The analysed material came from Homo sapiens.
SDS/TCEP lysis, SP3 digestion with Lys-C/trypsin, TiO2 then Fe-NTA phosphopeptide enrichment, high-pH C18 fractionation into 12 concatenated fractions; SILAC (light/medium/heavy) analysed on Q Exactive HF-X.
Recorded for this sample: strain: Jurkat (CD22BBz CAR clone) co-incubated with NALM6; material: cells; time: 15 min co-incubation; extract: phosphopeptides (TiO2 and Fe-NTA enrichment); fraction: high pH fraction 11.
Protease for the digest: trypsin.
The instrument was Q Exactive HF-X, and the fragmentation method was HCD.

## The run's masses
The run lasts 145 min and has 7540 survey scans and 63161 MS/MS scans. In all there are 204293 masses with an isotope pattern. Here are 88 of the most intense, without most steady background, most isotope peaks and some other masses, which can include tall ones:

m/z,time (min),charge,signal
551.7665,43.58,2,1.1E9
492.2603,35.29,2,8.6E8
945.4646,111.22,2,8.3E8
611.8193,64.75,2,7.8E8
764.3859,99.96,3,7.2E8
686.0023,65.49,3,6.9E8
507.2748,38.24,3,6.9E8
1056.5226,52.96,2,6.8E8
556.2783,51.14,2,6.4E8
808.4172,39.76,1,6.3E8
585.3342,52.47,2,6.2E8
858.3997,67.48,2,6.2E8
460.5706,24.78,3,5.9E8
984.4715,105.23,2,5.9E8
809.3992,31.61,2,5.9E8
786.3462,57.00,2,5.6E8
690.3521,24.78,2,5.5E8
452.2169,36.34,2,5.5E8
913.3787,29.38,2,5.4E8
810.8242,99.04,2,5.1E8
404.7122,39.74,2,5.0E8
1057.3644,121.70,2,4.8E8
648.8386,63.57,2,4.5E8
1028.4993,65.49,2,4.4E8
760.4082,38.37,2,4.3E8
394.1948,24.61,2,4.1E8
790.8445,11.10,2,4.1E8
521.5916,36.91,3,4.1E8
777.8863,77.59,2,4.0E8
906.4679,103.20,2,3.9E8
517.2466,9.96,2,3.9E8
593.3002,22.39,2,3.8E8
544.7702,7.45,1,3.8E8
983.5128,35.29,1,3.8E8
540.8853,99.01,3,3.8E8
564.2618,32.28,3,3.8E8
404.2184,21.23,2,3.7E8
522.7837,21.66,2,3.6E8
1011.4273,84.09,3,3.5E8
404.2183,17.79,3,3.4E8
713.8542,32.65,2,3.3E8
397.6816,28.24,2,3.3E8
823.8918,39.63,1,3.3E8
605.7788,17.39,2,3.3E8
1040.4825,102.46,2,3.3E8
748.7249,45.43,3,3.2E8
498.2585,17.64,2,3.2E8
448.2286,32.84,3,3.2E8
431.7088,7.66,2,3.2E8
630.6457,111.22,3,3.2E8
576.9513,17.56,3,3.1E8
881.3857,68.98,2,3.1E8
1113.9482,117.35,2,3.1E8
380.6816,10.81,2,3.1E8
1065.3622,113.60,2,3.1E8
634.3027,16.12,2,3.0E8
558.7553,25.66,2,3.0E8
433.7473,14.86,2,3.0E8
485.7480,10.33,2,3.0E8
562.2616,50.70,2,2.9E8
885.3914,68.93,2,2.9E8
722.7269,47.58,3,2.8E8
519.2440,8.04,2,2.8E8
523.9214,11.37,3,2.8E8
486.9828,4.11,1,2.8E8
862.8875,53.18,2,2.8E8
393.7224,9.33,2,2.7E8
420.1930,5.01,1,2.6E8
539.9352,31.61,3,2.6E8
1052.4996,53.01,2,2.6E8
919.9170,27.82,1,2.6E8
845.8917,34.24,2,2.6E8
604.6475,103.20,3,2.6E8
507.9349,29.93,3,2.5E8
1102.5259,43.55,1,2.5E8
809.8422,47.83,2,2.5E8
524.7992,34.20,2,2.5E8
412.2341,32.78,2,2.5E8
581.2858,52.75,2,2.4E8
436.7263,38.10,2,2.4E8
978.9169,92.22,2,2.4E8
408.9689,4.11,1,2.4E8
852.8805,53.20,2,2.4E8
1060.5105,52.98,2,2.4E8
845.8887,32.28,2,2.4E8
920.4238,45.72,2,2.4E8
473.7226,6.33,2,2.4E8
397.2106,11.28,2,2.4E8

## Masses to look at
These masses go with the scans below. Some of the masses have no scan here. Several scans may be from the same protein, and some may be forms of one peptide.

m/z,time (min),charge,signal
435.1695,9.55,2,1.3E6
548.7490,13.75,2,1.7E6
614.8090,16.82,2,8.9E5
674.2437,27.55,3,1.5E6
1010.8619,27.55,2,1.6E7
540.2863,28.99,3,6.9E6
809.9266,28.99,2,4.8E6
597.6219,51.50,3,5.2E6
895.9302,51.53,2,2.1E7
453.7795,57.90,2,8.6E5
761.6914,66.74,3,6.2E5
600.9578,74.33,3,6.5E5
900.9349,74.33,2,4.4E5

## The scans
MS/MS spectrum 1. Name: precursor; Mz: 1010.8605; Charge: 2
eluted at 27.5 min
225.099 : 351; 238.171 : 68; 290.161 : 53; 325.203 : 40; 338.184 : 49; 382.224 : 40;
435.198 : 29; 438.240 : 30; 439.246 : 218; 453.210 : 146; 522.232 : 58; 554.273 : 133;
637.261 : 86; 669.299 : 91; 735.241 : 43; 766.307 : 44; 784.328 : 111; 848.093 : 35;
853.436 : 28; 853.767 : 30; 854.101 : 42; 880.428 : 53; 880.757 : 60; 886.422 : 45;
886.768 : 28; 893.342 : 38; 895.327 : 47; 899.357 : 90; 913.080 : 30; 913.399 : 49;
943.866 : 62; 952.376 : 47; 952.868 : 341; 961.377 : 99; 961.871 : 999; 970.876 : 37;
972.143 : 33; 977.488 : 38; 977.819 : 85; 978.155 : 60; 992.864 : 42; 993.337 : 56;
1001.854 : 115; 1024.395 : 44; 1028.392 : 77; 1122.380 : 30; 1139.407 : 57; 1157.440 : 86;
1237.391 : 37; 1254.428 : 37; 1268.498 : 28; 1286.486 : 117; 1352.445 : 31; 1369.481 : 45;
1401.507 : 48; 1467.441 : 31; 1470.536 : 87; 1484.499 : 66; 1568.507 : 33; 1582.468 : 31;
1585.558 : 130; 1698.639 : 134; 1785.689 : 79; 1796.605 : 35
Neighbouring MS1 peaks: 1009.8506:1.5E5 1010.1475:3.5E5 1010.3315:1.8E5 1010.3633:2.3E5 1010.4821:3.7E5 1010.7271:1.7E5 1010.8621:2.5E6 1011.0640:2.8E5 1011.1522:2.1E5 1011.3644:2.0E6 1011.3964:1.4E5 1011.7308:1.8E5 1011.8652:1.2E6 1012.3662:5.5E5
Fragment annotation: 225.099 [b2+] | 238.171 [y2+] | 325.203 [y3+] | 338.184 [b3+] | 382.224 [y4+] | 435.198 [b4-H2O+] | 439.246 [y5+] | 453.210 [b4+] | 522.232 [b5-H3PO4+] | 554.273 [y6+] | 637.261 [b6-H3PO4+] | 669.299 [y7+] | 735.241 [b6+] | 766.307 [b7-H3PO4+] | 784.328 [y8+] | 893.342 [y17-H3PO4++] | 899.357 [y9+] | 961.871 [precursor-H3PO4++] | 1001.854 [precursor-H2O++] | 1024.395 [b9-H3PO4+] | 1028.392 [y10+] | 1139.407 [b10-H3PO4+] | 1157.440 [y11+] | 1237.391 [b10+] | 1286.486 [y12+] | 1369.481 [b12-H3PO4+] | 1401.507 [y13+] | 1467.441 [b12+] | 1470.536 [y14-H3PO4+] | 1484.499 [b13-H3PO4+] | 1568.507 [y14+] | 1582.468 [b13+] | 1585.558 [y15-H3PO4+] | 1698.639 [y16-H3PO4+] | 1785.689 [y17-H3PO4+] | 1796.605 [y16+]
Proposed peptide: HSLDS[Phospho]DEEEDDDDGGSSK[Label:2H(4)]
Confidence in the match: 0.99
Source protein: CD2 antigen cytoplasmic tail-binding protein 2 (CD2BP2, O95400)

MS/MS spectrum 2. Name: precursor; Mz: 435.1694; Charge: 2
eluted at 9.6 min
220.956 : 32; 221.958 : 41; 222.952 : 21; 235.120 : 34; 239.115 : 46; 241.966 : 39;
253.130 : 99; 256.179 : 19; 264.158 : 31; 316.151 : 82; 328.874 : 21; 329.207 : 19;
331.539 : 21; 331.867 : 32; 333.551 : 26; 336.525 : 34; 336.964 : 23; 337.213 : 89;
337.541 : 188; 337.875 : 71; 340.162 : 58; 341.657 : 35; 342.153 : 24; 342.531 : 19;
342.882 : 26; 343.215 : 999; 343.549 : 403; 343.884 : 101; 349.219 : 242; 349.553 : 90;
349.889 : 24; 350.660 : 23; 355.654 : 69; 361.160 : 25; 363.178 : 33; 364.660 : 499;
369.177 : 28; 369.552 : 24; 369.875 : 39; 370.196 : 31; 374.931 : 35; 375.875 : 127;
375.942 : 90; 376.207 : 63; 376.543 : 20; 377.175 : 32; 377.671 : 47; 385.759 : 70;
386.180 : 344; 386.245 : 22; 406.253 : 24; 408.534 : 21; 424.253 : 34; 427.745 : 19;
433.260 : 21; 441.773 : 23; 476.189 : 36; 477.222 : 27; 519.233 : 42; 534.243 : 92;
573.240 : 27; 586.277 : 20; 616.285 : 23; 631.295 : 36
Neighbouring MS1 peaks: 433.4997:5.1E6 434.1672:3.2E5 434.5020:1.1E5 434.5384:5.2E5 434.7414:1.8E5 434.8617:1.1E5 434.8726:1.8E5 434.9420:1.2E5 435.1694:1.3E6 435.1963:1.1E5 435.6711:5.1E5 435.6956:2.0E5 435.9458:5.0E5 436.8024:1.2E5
Fragment annotation: 235.120 [y2-H2O+] | 239.115 [y4++] | 253.130 [y2+] | 316.151 [y6++] | 340.162 [y3+] | 350.660 [y7-H3PO4++] | 386.180 [precursor-H3PO4++] | 477.222 [y4+] | 519.233 [b6-H3PO4+] | 534.243 [y5+] | 616.285 [b7-H3PO4+] | 631.295 [y6+]
Proposed peptide: AS[Phospho]PGHSPH
Confidence in the match: 0.98
Source protein: Nuclear pore membrane glycoprotein 210 (NUP210, Q8TEM1)

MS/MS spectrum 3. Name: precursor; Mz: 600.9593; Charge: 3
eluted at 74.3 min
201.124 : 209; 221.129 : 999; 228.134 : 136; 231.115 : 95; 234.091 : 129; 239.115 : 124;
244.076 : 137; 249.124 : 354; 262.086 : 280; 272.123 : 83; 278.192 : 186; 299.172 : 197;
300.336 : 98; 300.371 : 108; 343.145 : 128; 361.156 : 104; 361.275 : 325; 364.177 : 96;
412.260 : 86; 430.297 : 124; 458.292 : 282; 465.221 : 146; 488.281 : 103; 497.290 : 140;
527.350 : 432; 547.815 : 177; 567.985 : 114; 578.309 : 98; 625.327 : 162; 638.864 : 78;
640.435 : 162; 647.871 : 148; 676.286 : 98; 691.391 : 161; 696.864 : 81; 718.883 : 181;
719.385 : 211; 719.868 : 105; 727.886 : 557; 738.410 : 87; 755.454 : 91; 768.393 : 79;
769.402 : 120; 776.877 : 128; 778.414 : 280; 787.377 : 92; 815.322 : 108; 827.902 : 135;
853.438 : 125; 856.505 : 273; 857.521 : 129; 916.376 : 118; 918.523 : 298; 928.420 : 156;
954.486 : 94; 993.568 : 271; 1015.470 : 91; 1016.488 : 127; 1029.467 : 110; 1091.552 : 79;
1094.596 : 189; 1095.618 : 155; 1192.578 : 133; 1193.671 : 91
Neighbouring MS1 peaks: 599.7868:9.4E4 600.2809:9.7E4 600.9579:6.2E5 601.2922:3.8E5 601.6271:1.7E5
Fragment annotation: 201.124 [internal TV] | 221.129 [a2+] | 231.115 [b2-H2O+] | 234.091 [internal TC[Carbamidomethyl]-CO] | 239.115 [internal TH] | 244.076 [internal TC[Carbamidomethyl]-H2O] | 249.124 [b2+] | 262.086 [internal TC[Carbamidomethyl]] | 343.145 [internal C[Carbamidomethyl]TV-H2O] | 361.156 [internal C[Carbamidomethyl]TV] | 361.275 [y3+] | 430.297 [y4-H3PO4+] | 497.290 [y9-H3PO4++] | 527.350 [y5-H3PO4+] | 547.815 [y10-H3PO4++] | 625.327 [y5+] | 640.435 [y6-H3PO4+] | 647.871 [y12-H3PO4++] | 696.864 [y12++] | 727.886 [y13-H3PO4++] | 738.410 [y6+] | 755.454 [y7-H3PO4+] | 776.877 [y13++] | 778.414 [y14-H3PO4++] | 853.438 [y7+] | 856.505 [y8-H3PO4+] | 954.486 [y8+] | 993.568 [y9-H3PO4+] | 1091.552 [y9+]
Proposed peptide: FTC[Carbamidomethyl]TVTHTDLPS[Phospho]PLK[Label:2H(4)]
Confidence in the match: 0.99
Source protein: Immunoglobulin heavy constant mu (IGHM, P01871) (or a close relative)

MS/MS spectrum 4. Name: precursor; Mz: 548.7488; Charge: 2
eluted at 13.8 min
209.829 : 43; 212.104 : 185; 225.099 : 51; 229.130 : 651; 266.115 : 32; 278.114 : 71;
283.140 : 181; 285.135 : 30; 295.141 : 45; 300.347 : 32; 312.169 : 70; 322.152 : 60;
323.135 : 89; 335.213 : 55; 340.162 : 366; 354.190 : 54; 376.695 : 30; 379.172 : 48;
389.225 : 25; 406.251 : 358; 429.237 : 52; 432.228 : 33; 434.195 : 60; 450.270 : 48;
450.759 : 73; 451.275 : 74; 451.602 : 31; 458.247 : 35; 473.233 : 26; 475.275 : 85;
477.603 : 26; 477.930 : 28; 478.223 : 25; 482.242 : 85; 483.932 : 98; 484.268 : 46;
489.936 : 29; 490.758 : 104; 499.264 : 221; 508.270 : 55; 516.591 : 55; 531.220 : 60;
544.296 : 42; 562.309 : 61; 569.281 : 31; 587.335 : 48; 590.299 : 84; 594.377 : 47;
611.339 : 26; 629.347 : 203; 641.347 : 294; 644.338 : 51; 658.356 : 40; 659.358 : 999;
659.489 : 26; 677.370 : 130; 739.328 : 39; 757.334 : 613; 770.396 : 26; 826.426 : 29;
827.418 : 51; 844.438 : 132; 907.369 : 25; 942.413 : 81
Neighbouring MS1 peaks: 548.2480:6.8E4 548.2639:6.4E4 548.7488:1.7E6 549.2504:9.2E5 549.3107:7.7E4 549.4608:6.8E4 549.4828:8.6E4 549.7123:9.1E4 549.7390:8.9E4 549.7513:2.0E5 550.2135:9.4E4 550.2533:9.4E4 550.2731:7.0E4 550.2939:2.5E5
Fragment annotation: 212.104 [b3+] | 283.140 [internal PGQ] | 312.169 [a4+] | 322.152 [b4-H2O+] | 323.135 [b4-NH3+] | 340.162 [b4+] | 379.172 [y6++] | 389.225 [y3-NH3+] | 406.251 [y3+] | 434.195 [y7-H2O++] | 475.275 [y4-H3PO4+] | 562.309 [y5-H3PO4+] | 659.358 [y6-H3PO4+] | 739.328 [y6-H2O+] | 757.334 [y6+] | 844.438 [y8-H3PO4+] | 942.413 [y8+]
Proposed peptide: GPGQPSS[Phospho]PQR[Label:13C(6)]
Confidence in the match: 0.98
Source protein: CD2 antigen cytoplasmic tail-binding protein 2 (CD2BP2, O95400)

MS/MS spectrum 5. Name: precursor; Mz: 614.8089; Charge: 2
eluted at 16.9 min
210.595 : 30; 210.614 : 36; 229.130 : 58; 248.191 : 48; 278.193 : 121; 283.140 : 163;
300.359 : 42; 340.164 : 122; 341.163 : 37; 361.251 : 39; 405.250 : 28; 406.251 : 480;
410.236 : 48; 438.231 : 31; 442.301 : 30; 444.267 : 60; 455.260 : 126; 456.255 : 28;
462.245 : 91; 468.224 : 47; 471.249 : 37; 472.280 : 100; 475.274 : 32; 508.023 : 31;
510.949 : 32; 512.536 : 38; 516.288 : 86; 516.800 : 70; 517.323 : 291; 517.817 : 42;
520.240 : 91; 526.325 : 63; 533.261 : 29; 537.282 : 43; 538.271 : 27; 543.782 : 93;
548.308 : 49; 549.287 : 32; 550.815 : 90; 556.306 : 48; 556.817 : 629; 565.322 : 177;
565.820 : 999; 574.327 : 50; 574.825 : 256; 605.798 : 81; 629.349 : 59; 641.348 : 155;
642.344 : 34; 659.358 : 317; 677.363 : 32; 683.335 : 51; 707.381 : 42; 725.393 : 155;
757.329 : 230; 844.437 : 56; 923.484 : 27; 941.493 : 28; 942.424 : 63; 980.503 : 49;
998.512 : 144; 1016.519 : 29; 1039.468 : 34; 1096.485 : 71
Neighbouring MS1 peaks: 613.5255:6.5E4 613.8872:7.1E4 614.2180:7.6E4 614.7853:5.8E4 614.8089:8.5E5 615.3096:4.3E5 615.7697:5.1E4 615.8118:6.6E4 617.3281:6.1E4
Relative to scan 4, this peptide measures about 132.12 Da heavier. The peaks in common include scan 4's y3+, y6+ and y8+. Moved by the same mass: scan 4's b4+ to 472.280 (b5+ here).
Fragment annotation: 283.140 [internal PGQ] | 340.164 [internal GPGQ] | 406.251 [y3+] | 455.260 [b5-NH3+] | 471.249 [y9-H3PO4++] | 472.280 [b5+] | 475.274 [y4-H3PO4+] | 520.240 [y9++] | 565.820 [precursor-H3PO4++] | 605.798 [precursor-H2O++] | 659.358 [y6-H3PO4+] | 725.393 [b8-H3PO4+] | 757.329 [y6+] | 844.437 [y8-H3PO4+] | 941.493 [y9-H3PO4+] | 942.424 [y8+] | 998.512 [y10-H3PO4+] | 1039.468 [y9+] | 1096.485 [y10+]
Proposed peptide: K[Label:2H(4)]GPGQPSS[Phospho]PQR[Label:13C(6)]
Confidence in the match: 0.95
Source protein: CD2 antigen cytoplasmic tail-binding protein 2 (CD2BP2, O95400)

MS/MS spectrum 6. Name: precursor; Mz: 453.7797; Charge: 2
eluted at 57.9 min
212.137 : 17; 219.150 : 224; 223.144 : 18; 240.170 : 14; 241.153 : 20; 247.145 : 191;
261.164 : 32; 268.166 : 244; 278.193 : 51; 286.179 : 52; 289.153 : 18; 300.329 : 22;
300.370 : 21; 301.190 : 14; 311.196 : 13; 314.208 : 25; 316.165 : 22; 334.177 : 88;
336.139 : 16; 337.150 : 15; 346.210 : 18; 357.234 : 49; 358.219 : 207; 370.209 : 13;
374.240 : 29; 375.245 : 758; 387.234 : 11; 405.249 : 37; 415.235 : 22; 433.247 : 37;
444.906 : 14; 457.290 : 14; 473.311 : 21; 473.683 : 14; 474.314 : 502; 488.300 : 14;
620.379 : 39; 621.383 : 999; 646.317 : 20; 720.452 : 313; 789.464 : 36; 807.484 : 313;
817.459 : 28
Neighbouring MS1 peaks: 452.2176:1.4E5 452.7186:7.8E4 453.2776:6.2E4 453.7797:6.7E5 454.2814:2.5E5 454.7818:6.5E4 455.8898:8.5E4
Fragment annotation: 219.150 [internal VF-CO] | 247.145 [internal VF] | 261.164 [y2-NH3+] | 268.166 [b3-H2O+] | 278.193 [y2+] | 286.179 [b3+] | 311.196 [y5++] | 316.165 [internal SVF-H2O] | 334.177 [internal SVF] | 357.234 [y3-H2O+] | 358.219 [y3-NH3+] | 375.245 [y3+] | 405.249 [a4+] | 415.235 [b4-H2O+] | 433.247 [b4+] | 457.290 [y4-NH3+] | 474.314 [y4+] | 621.383 [y5+] | 720.452 [y6+] | 807.484 [y7+]
Proposed peptide: VSVFVPPR[Label:13C(6)]
Confidence in the match: 0.99
Source protein: Immunoglobulin heavy constant mu (IGHM, P01871) (or a close relative)

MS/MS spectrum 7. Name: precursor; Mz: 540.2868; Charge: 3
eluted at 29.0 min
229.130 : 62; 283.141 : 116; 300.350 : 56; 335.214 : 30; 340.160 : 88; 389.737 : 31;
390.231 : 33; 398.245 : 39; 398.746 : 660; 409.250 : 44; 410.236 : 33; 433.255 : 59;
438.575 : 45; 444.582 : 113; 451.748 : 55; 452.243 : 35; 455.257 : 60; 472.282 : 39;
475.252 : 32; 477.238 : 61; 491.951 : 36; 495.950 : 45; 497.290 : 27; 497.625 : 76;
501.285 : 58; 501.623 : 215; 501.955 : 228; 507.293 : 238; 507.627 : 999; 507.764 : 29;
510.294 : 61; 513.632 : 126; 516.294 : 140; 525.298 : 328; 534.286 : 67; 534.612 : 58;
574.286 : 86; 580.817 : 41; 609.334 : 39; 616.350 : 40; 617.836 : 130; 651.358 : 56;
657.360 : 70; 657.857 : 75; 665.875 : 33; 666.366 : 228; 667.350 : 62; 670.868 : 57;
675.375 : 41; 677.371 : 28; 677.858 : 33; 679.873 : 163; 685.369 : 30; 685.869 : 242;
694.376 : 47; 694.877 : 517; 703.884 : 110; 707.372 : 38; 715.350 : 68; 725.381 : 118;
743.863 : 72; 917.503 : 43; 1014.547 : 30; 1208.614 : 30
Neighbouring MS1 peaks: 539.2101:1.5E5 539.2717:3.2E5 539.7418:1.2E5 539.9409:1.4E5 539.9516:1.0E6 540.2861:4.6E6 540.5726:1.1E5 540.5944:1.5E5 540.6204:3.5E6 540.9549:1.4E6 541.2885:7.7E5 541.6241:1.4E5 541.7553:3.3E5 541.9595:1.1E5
Fragment annotation: 283.141 [internal PGQ] | 340.160 [internal GPGQ] | 389.737 [y6-H2O++] | 390.231 [y6-NH3++] | 398.746 [y6++] | 409.250 [y3+] | 433.255 [y7-H3PO4++] | 455.257 [b5-NH3+] | 472.282 [b5+] | 477.238 [y12+++] | 507.627 [precursor-H3PO4+++] | 525.298 [y9-H3PO4++] | 534.286 [precursor-H2O+++] | 534.612 [precursor-NH3+++] | 574.286 [y9++] | 616.350 [internal PQR[Label:13C(6)]LD] | 617.836 [y11-H3PO4++] | 666.366 [y12-H3PO4++] | 670.868 [b13-H3PO4++] | 694.877 [y13-H3PO4++] | 715.350 [y12++] | 725.381 [b8-H3PO4+] | 743.863 [y13++]
Proposed peptide: K[Label:2H(4)]GPGQPSS[Phospho]PQR[Label:13C(6)]LDR[Label:13C(6)]
Confidence in the match: 0.95
Source protein: CD2 antigen cytoplasmic tail-binding protein 2 (CD2BP2, O95400)

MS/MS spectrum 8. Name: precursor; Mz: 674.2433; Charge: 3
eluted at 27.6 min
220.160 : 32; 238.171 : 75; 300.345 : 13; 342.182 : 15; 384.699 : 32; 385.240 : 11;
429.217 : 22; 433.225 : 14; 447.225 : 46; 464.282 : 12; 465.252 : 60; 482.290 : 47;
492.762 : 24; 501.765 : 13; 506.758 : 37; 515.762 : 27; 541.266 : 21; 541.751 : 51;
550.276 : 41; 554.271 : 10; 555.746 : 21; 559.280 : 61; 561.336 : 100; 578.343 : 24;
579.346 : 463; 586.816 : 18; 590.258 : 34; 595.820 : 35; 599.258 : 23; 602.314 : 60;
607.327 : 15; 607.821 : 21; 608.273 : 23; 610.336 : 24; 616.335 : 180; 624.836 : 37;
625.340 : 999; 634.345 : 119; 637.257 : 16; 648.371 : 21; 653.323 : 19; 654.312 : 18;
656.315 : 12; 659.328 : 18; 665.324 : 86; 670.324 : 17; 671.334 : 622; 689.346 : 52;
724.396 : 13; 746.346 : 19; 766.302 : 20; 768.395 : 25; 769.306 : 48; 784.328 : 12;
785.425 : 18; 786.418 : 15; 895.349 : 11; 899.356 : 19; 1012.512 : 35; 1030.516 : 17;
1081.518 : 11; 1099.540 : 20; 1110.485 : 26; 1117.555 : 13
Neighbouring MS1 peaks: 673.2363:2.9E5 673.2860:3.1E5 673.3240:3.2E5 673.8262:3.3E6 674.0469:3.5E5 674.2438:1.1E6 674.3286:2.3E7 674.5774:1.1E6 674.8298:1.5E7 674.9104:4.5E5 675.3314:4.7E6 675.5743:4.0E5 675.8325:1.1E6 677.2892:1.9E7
Same neutral mass as scan 1, in a different charge state and at about the same time. The peaks in common include that scan's y2+, y6+, y8+ and y9+.
Fragment annotation: 220.160 [y2-H2O+] | 238.171 [y2+] | 554.271 [y6+] | 637.257 [b6-H3PO4+] | 766.302 [b7-H3PO4+] | 784.328 [y8+] | 895.349 [b8-H3PO4+] | 899.356 [y9+]
Proposed peptide: HSLDS[Phospho]DEEEDDDDGGSSK[Label:2H(4)]
Confidence in the match: 0.50
Runners-up: HS[Phospho]LDSDEEEDDDDGGSSK[Label:2H(4)] (0.35)
Source protein: CD2 antigen cytoplasmic tail-binding protein 2 (CD2BP2, O95400)

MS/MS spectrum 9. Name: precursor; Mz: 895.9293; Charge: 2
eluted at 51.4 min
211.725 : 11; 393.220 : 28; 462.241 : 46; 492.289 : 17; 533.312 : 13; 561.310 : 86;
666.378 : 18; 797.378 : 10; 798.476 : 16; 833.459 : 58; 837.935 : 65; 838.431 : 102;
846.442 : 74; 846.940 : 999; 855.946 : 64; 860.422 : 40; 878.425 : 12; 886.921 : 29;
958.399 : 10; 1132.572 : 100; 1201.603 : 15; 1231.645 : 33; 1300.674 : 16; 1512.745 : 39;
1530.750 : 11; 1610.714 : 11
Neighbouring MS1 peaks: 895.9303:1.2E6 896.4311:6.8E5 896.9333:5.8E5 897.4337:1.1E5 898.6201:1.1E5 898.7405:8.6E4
Fragment annotation: 393.220 [b3+] | 462.241 [b4-H3PO4+] | 492.289 [y4+] | 561.310 [b5-H3PO4+] | 833.459 [y7+] | 846.940 [precursor-H3PO4++] | 860.422 [b8-H3PO4+] | 886.921 [precursor-H2O++] | 958.399 [b8+] | 1132.572 [y10+] | 1201.603 [b11-H3PO4+] | 1231.645 [y11+] | 1300.674 [y12-H3PO4+] | 1512.745 [b14-H3PO4+] | 1530.750 [y14-H3PO4+] | 1610.714 [b14+]
Proposed peptide: R[Label:13C(6)]TES[Phospho]VPSDINNPVDR[Label:13C(6)]
Confidence in the match: 0.98
Source protein: Kinase suppressor of Ras 1 (KSR1, Q8IVT5)

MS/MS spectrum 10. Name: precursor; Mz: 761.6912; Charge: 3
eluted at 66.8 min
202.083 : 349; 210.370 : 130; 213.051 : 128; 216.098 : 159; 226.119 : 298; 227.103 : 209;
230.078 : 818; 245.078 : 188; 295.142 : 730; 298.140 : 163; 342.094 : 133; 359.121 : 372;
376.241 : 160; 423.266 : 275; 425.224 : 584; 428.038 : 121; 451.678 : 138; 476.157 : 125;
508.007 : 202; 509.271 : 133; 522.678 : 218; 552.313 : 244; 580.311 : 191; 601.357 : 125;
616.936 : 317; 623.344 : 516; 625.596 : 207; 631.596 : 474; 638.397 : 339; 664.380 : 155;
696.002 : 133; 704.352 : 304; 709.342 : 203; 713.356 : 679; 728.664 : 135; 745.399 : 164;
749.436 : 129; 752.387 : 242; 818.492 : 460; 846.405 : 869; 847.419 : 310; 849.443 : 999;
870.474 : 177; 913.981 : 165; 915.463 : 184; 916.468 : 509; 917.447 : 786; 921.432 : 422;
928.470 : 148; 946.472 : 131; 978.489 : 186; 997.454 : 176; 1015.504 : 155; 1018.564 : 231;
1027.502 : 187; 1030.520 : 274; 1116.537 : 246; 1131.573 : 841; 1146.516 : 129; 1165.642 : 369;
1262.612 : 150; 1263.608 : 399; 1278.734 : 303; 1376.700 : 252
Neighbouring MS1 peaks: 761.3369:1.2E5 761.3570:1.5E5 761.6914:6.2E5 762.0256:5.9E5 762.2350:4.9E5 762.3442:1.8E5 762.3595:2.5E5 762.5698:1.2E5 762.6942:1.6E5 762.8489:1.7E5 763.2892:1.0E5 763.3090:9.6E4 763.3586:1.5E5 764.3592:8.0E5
Fragment annotation: 202.083 [a2+] | 213.051 [b2-NH3+] | 230.078 [b2+] | 298.140 [internal AEP] | 342.094 [b3-NH3+] | 359.121 [b3+] | 638.397 [y5+] | 745.399 [y12++] | 818.492 [y7-H3PO4+] | 870.474 [y16-H3PO4++] | 913.981 [y17-H3PO4++] | 916.468 [y7+] | 1018.564 [y9-H3PO4+] | 1027.502 [y18++] | 1116.537 [y9+] | 1165.642 [y10-H3PO4+] | 1263.608 [y10+] | 1278.734 [y11-H3PO4+] | 1376.700 [y11+]
Proposed peptide: NDESSSSSIIFAEPT[Phospho]PEK[Label:2H(4)]EK[Label:2H(4)]
Confidence in the match: 0.90
Source protein: Eukaryotic translation initiation factor 2-alpha kinase 1 (EIF2AK1, Q9BQI3)

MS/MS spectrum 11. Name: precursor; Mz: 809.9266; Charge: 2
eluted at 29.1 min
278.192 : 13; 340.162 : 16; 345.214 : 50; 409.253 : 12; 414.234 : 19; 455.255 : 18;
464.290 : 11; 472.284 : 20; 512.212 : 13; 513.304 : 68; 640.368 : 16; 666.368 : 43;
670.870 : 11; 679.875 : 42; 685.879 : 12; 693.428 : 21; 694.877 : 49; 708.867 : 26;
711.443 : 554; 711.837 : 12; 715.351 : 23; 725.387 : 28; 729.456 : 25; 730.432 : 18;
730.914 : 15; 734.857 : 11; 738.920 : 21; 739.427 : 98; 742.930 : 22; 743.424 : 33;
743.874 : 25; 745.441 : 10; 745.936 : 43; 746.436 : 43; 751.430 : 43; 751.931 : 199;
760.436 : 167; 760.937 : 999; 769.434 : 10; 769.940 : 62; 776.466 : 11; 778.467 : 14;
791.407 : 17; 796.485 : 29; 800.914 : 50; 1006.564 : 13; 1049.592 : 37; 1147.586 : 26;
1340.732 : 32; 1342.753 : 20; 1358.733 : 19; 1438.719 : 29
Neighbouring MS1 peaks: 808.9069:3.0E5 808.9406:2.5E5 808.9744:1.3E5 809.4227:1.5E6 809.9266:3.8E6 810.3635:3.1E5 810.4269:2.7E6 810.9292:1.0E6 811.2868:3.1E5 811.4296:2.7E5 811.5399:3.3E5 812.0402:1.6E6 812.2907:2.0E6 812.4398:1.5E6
Same neutral mass as scan 7, in a different charge state and at about the same time. Shared peaks include scan 7's b5+, y3+, y12++ and y13++.
Fragment annotation: 340.162 [internal GPGQ] | 409.253 [y3+] | 455.255 [b5-NH3+] | 472.284 [b5+] | 666.368 [y12-H3PO4++] | 670.870 [b13-H3PO4++] | 694.877 [y13-H3PO4++] | 715.351 [y12++] | 725.387 [b8-H3PO4+] | 734.857 [y13-H2O++] | 743.874 [y13++] | 760.937 [precursor-H3PO4++] | 778.467 [y6-H2O+] | 796.485 [y6+] | 800.914 [precursor-H2O++] | 1049.592 [y9-H3PO4+] | 1147.586 [y9+] | 1340.732 [b13-H3PO4+] | 1438.719 [b13+]
Proposed peptide: K[Label:2H(4)]GPGQPSS[Phospho]PQR[Label:13C(6)]LDR[Label:13C(6)]
Confidence in the match: 0.70
Runners-up: K[Label:2H(4)]GPGQPS[Phospho]SPQR[Label:13C(6)]LDR[Label:13C(6)] (0.20)
Source protein: CD2 antigen cytoplasmic tail-binding protein 2 (CD2BP2, O95400)

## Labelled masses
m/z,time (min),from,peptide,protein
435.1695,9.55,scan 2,AS[Phospho]PGHSPH,NUP210
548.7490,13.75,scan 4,GPGQPSS[Phospho]PQR[Label:13C(6)],CD2BP2
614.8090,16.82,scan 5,K[Label:2H(4)]GPGQPSS[Phospho]PQR[Label:13C(6)],CD2BP2
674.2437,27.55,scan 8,HSLDS[Phospho]DEEEDDDDGGSSK[Label:2H(4)] (site uncertain),CD2BP2
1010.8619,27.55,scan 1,HSLDS[Phospho]DEEEDDDDGGSSK[Label:2H(4)],CD2BP2
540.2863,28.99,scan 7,K[Label:2H(4)]GPGQPSS[Phospho]PQR[Label:13C(6)]LDR[Label:13C(6)],CD2BP2
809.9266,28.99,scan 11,K[Label:2H(4)]GPGQPSS[Phospho]PQR[Label:13C(6)]LDR[Label:13C(6)] (site uncertain),CD2BP2
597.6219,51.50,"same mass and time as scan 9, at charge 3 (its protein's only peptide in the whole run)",R[Label:13C(6)]TES[Phospho]VPSDINNPVDR[Label:13C(6)],KSR1 (rests on one peptide)
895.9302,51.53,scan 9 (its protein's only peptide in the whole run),R[Label:13C(6)]TES[Phospho]VPSDINNPVDR[Label:13C(6)],KSR1 (rests on one peptide)
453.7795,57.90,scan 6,VSVFVPPR[Label:13C(6)],IGHM (or a close relative)
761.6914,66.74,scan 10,NDESSSSSIIFAEPT[Phospho]PEK[Label:2H(4)]EK[Label:2H(4)],EIF2AK1
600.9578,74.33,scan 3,FTC[Carbamidomethyl]TVTHTDLPS[Phospho]PLK[Label:2H(4)],IGHM (or a close relative)
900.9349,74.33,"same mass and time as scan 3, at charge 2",FTC[Carbamidomethyl]TVTHTDLPS[Phospho]PLK[Label:2H(4)],IGHM (or a close relative)

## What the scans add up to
- Scans 1, 4, 5, 7, 8 and 11: 4 peptides of CD2 antigen cytoplasmic tail-binding protein 2 (CD2BP2, O95400). These scans cover residues 45-62 and 188-201 of its 341 residues.
- Scans 3 and 6: 2 peptides of Immunoglobulin heavy constant mu (IGHM, P01871). These scans cover residues 113-120 and 301-315 of its 474 residues. Each could also come from a close relative.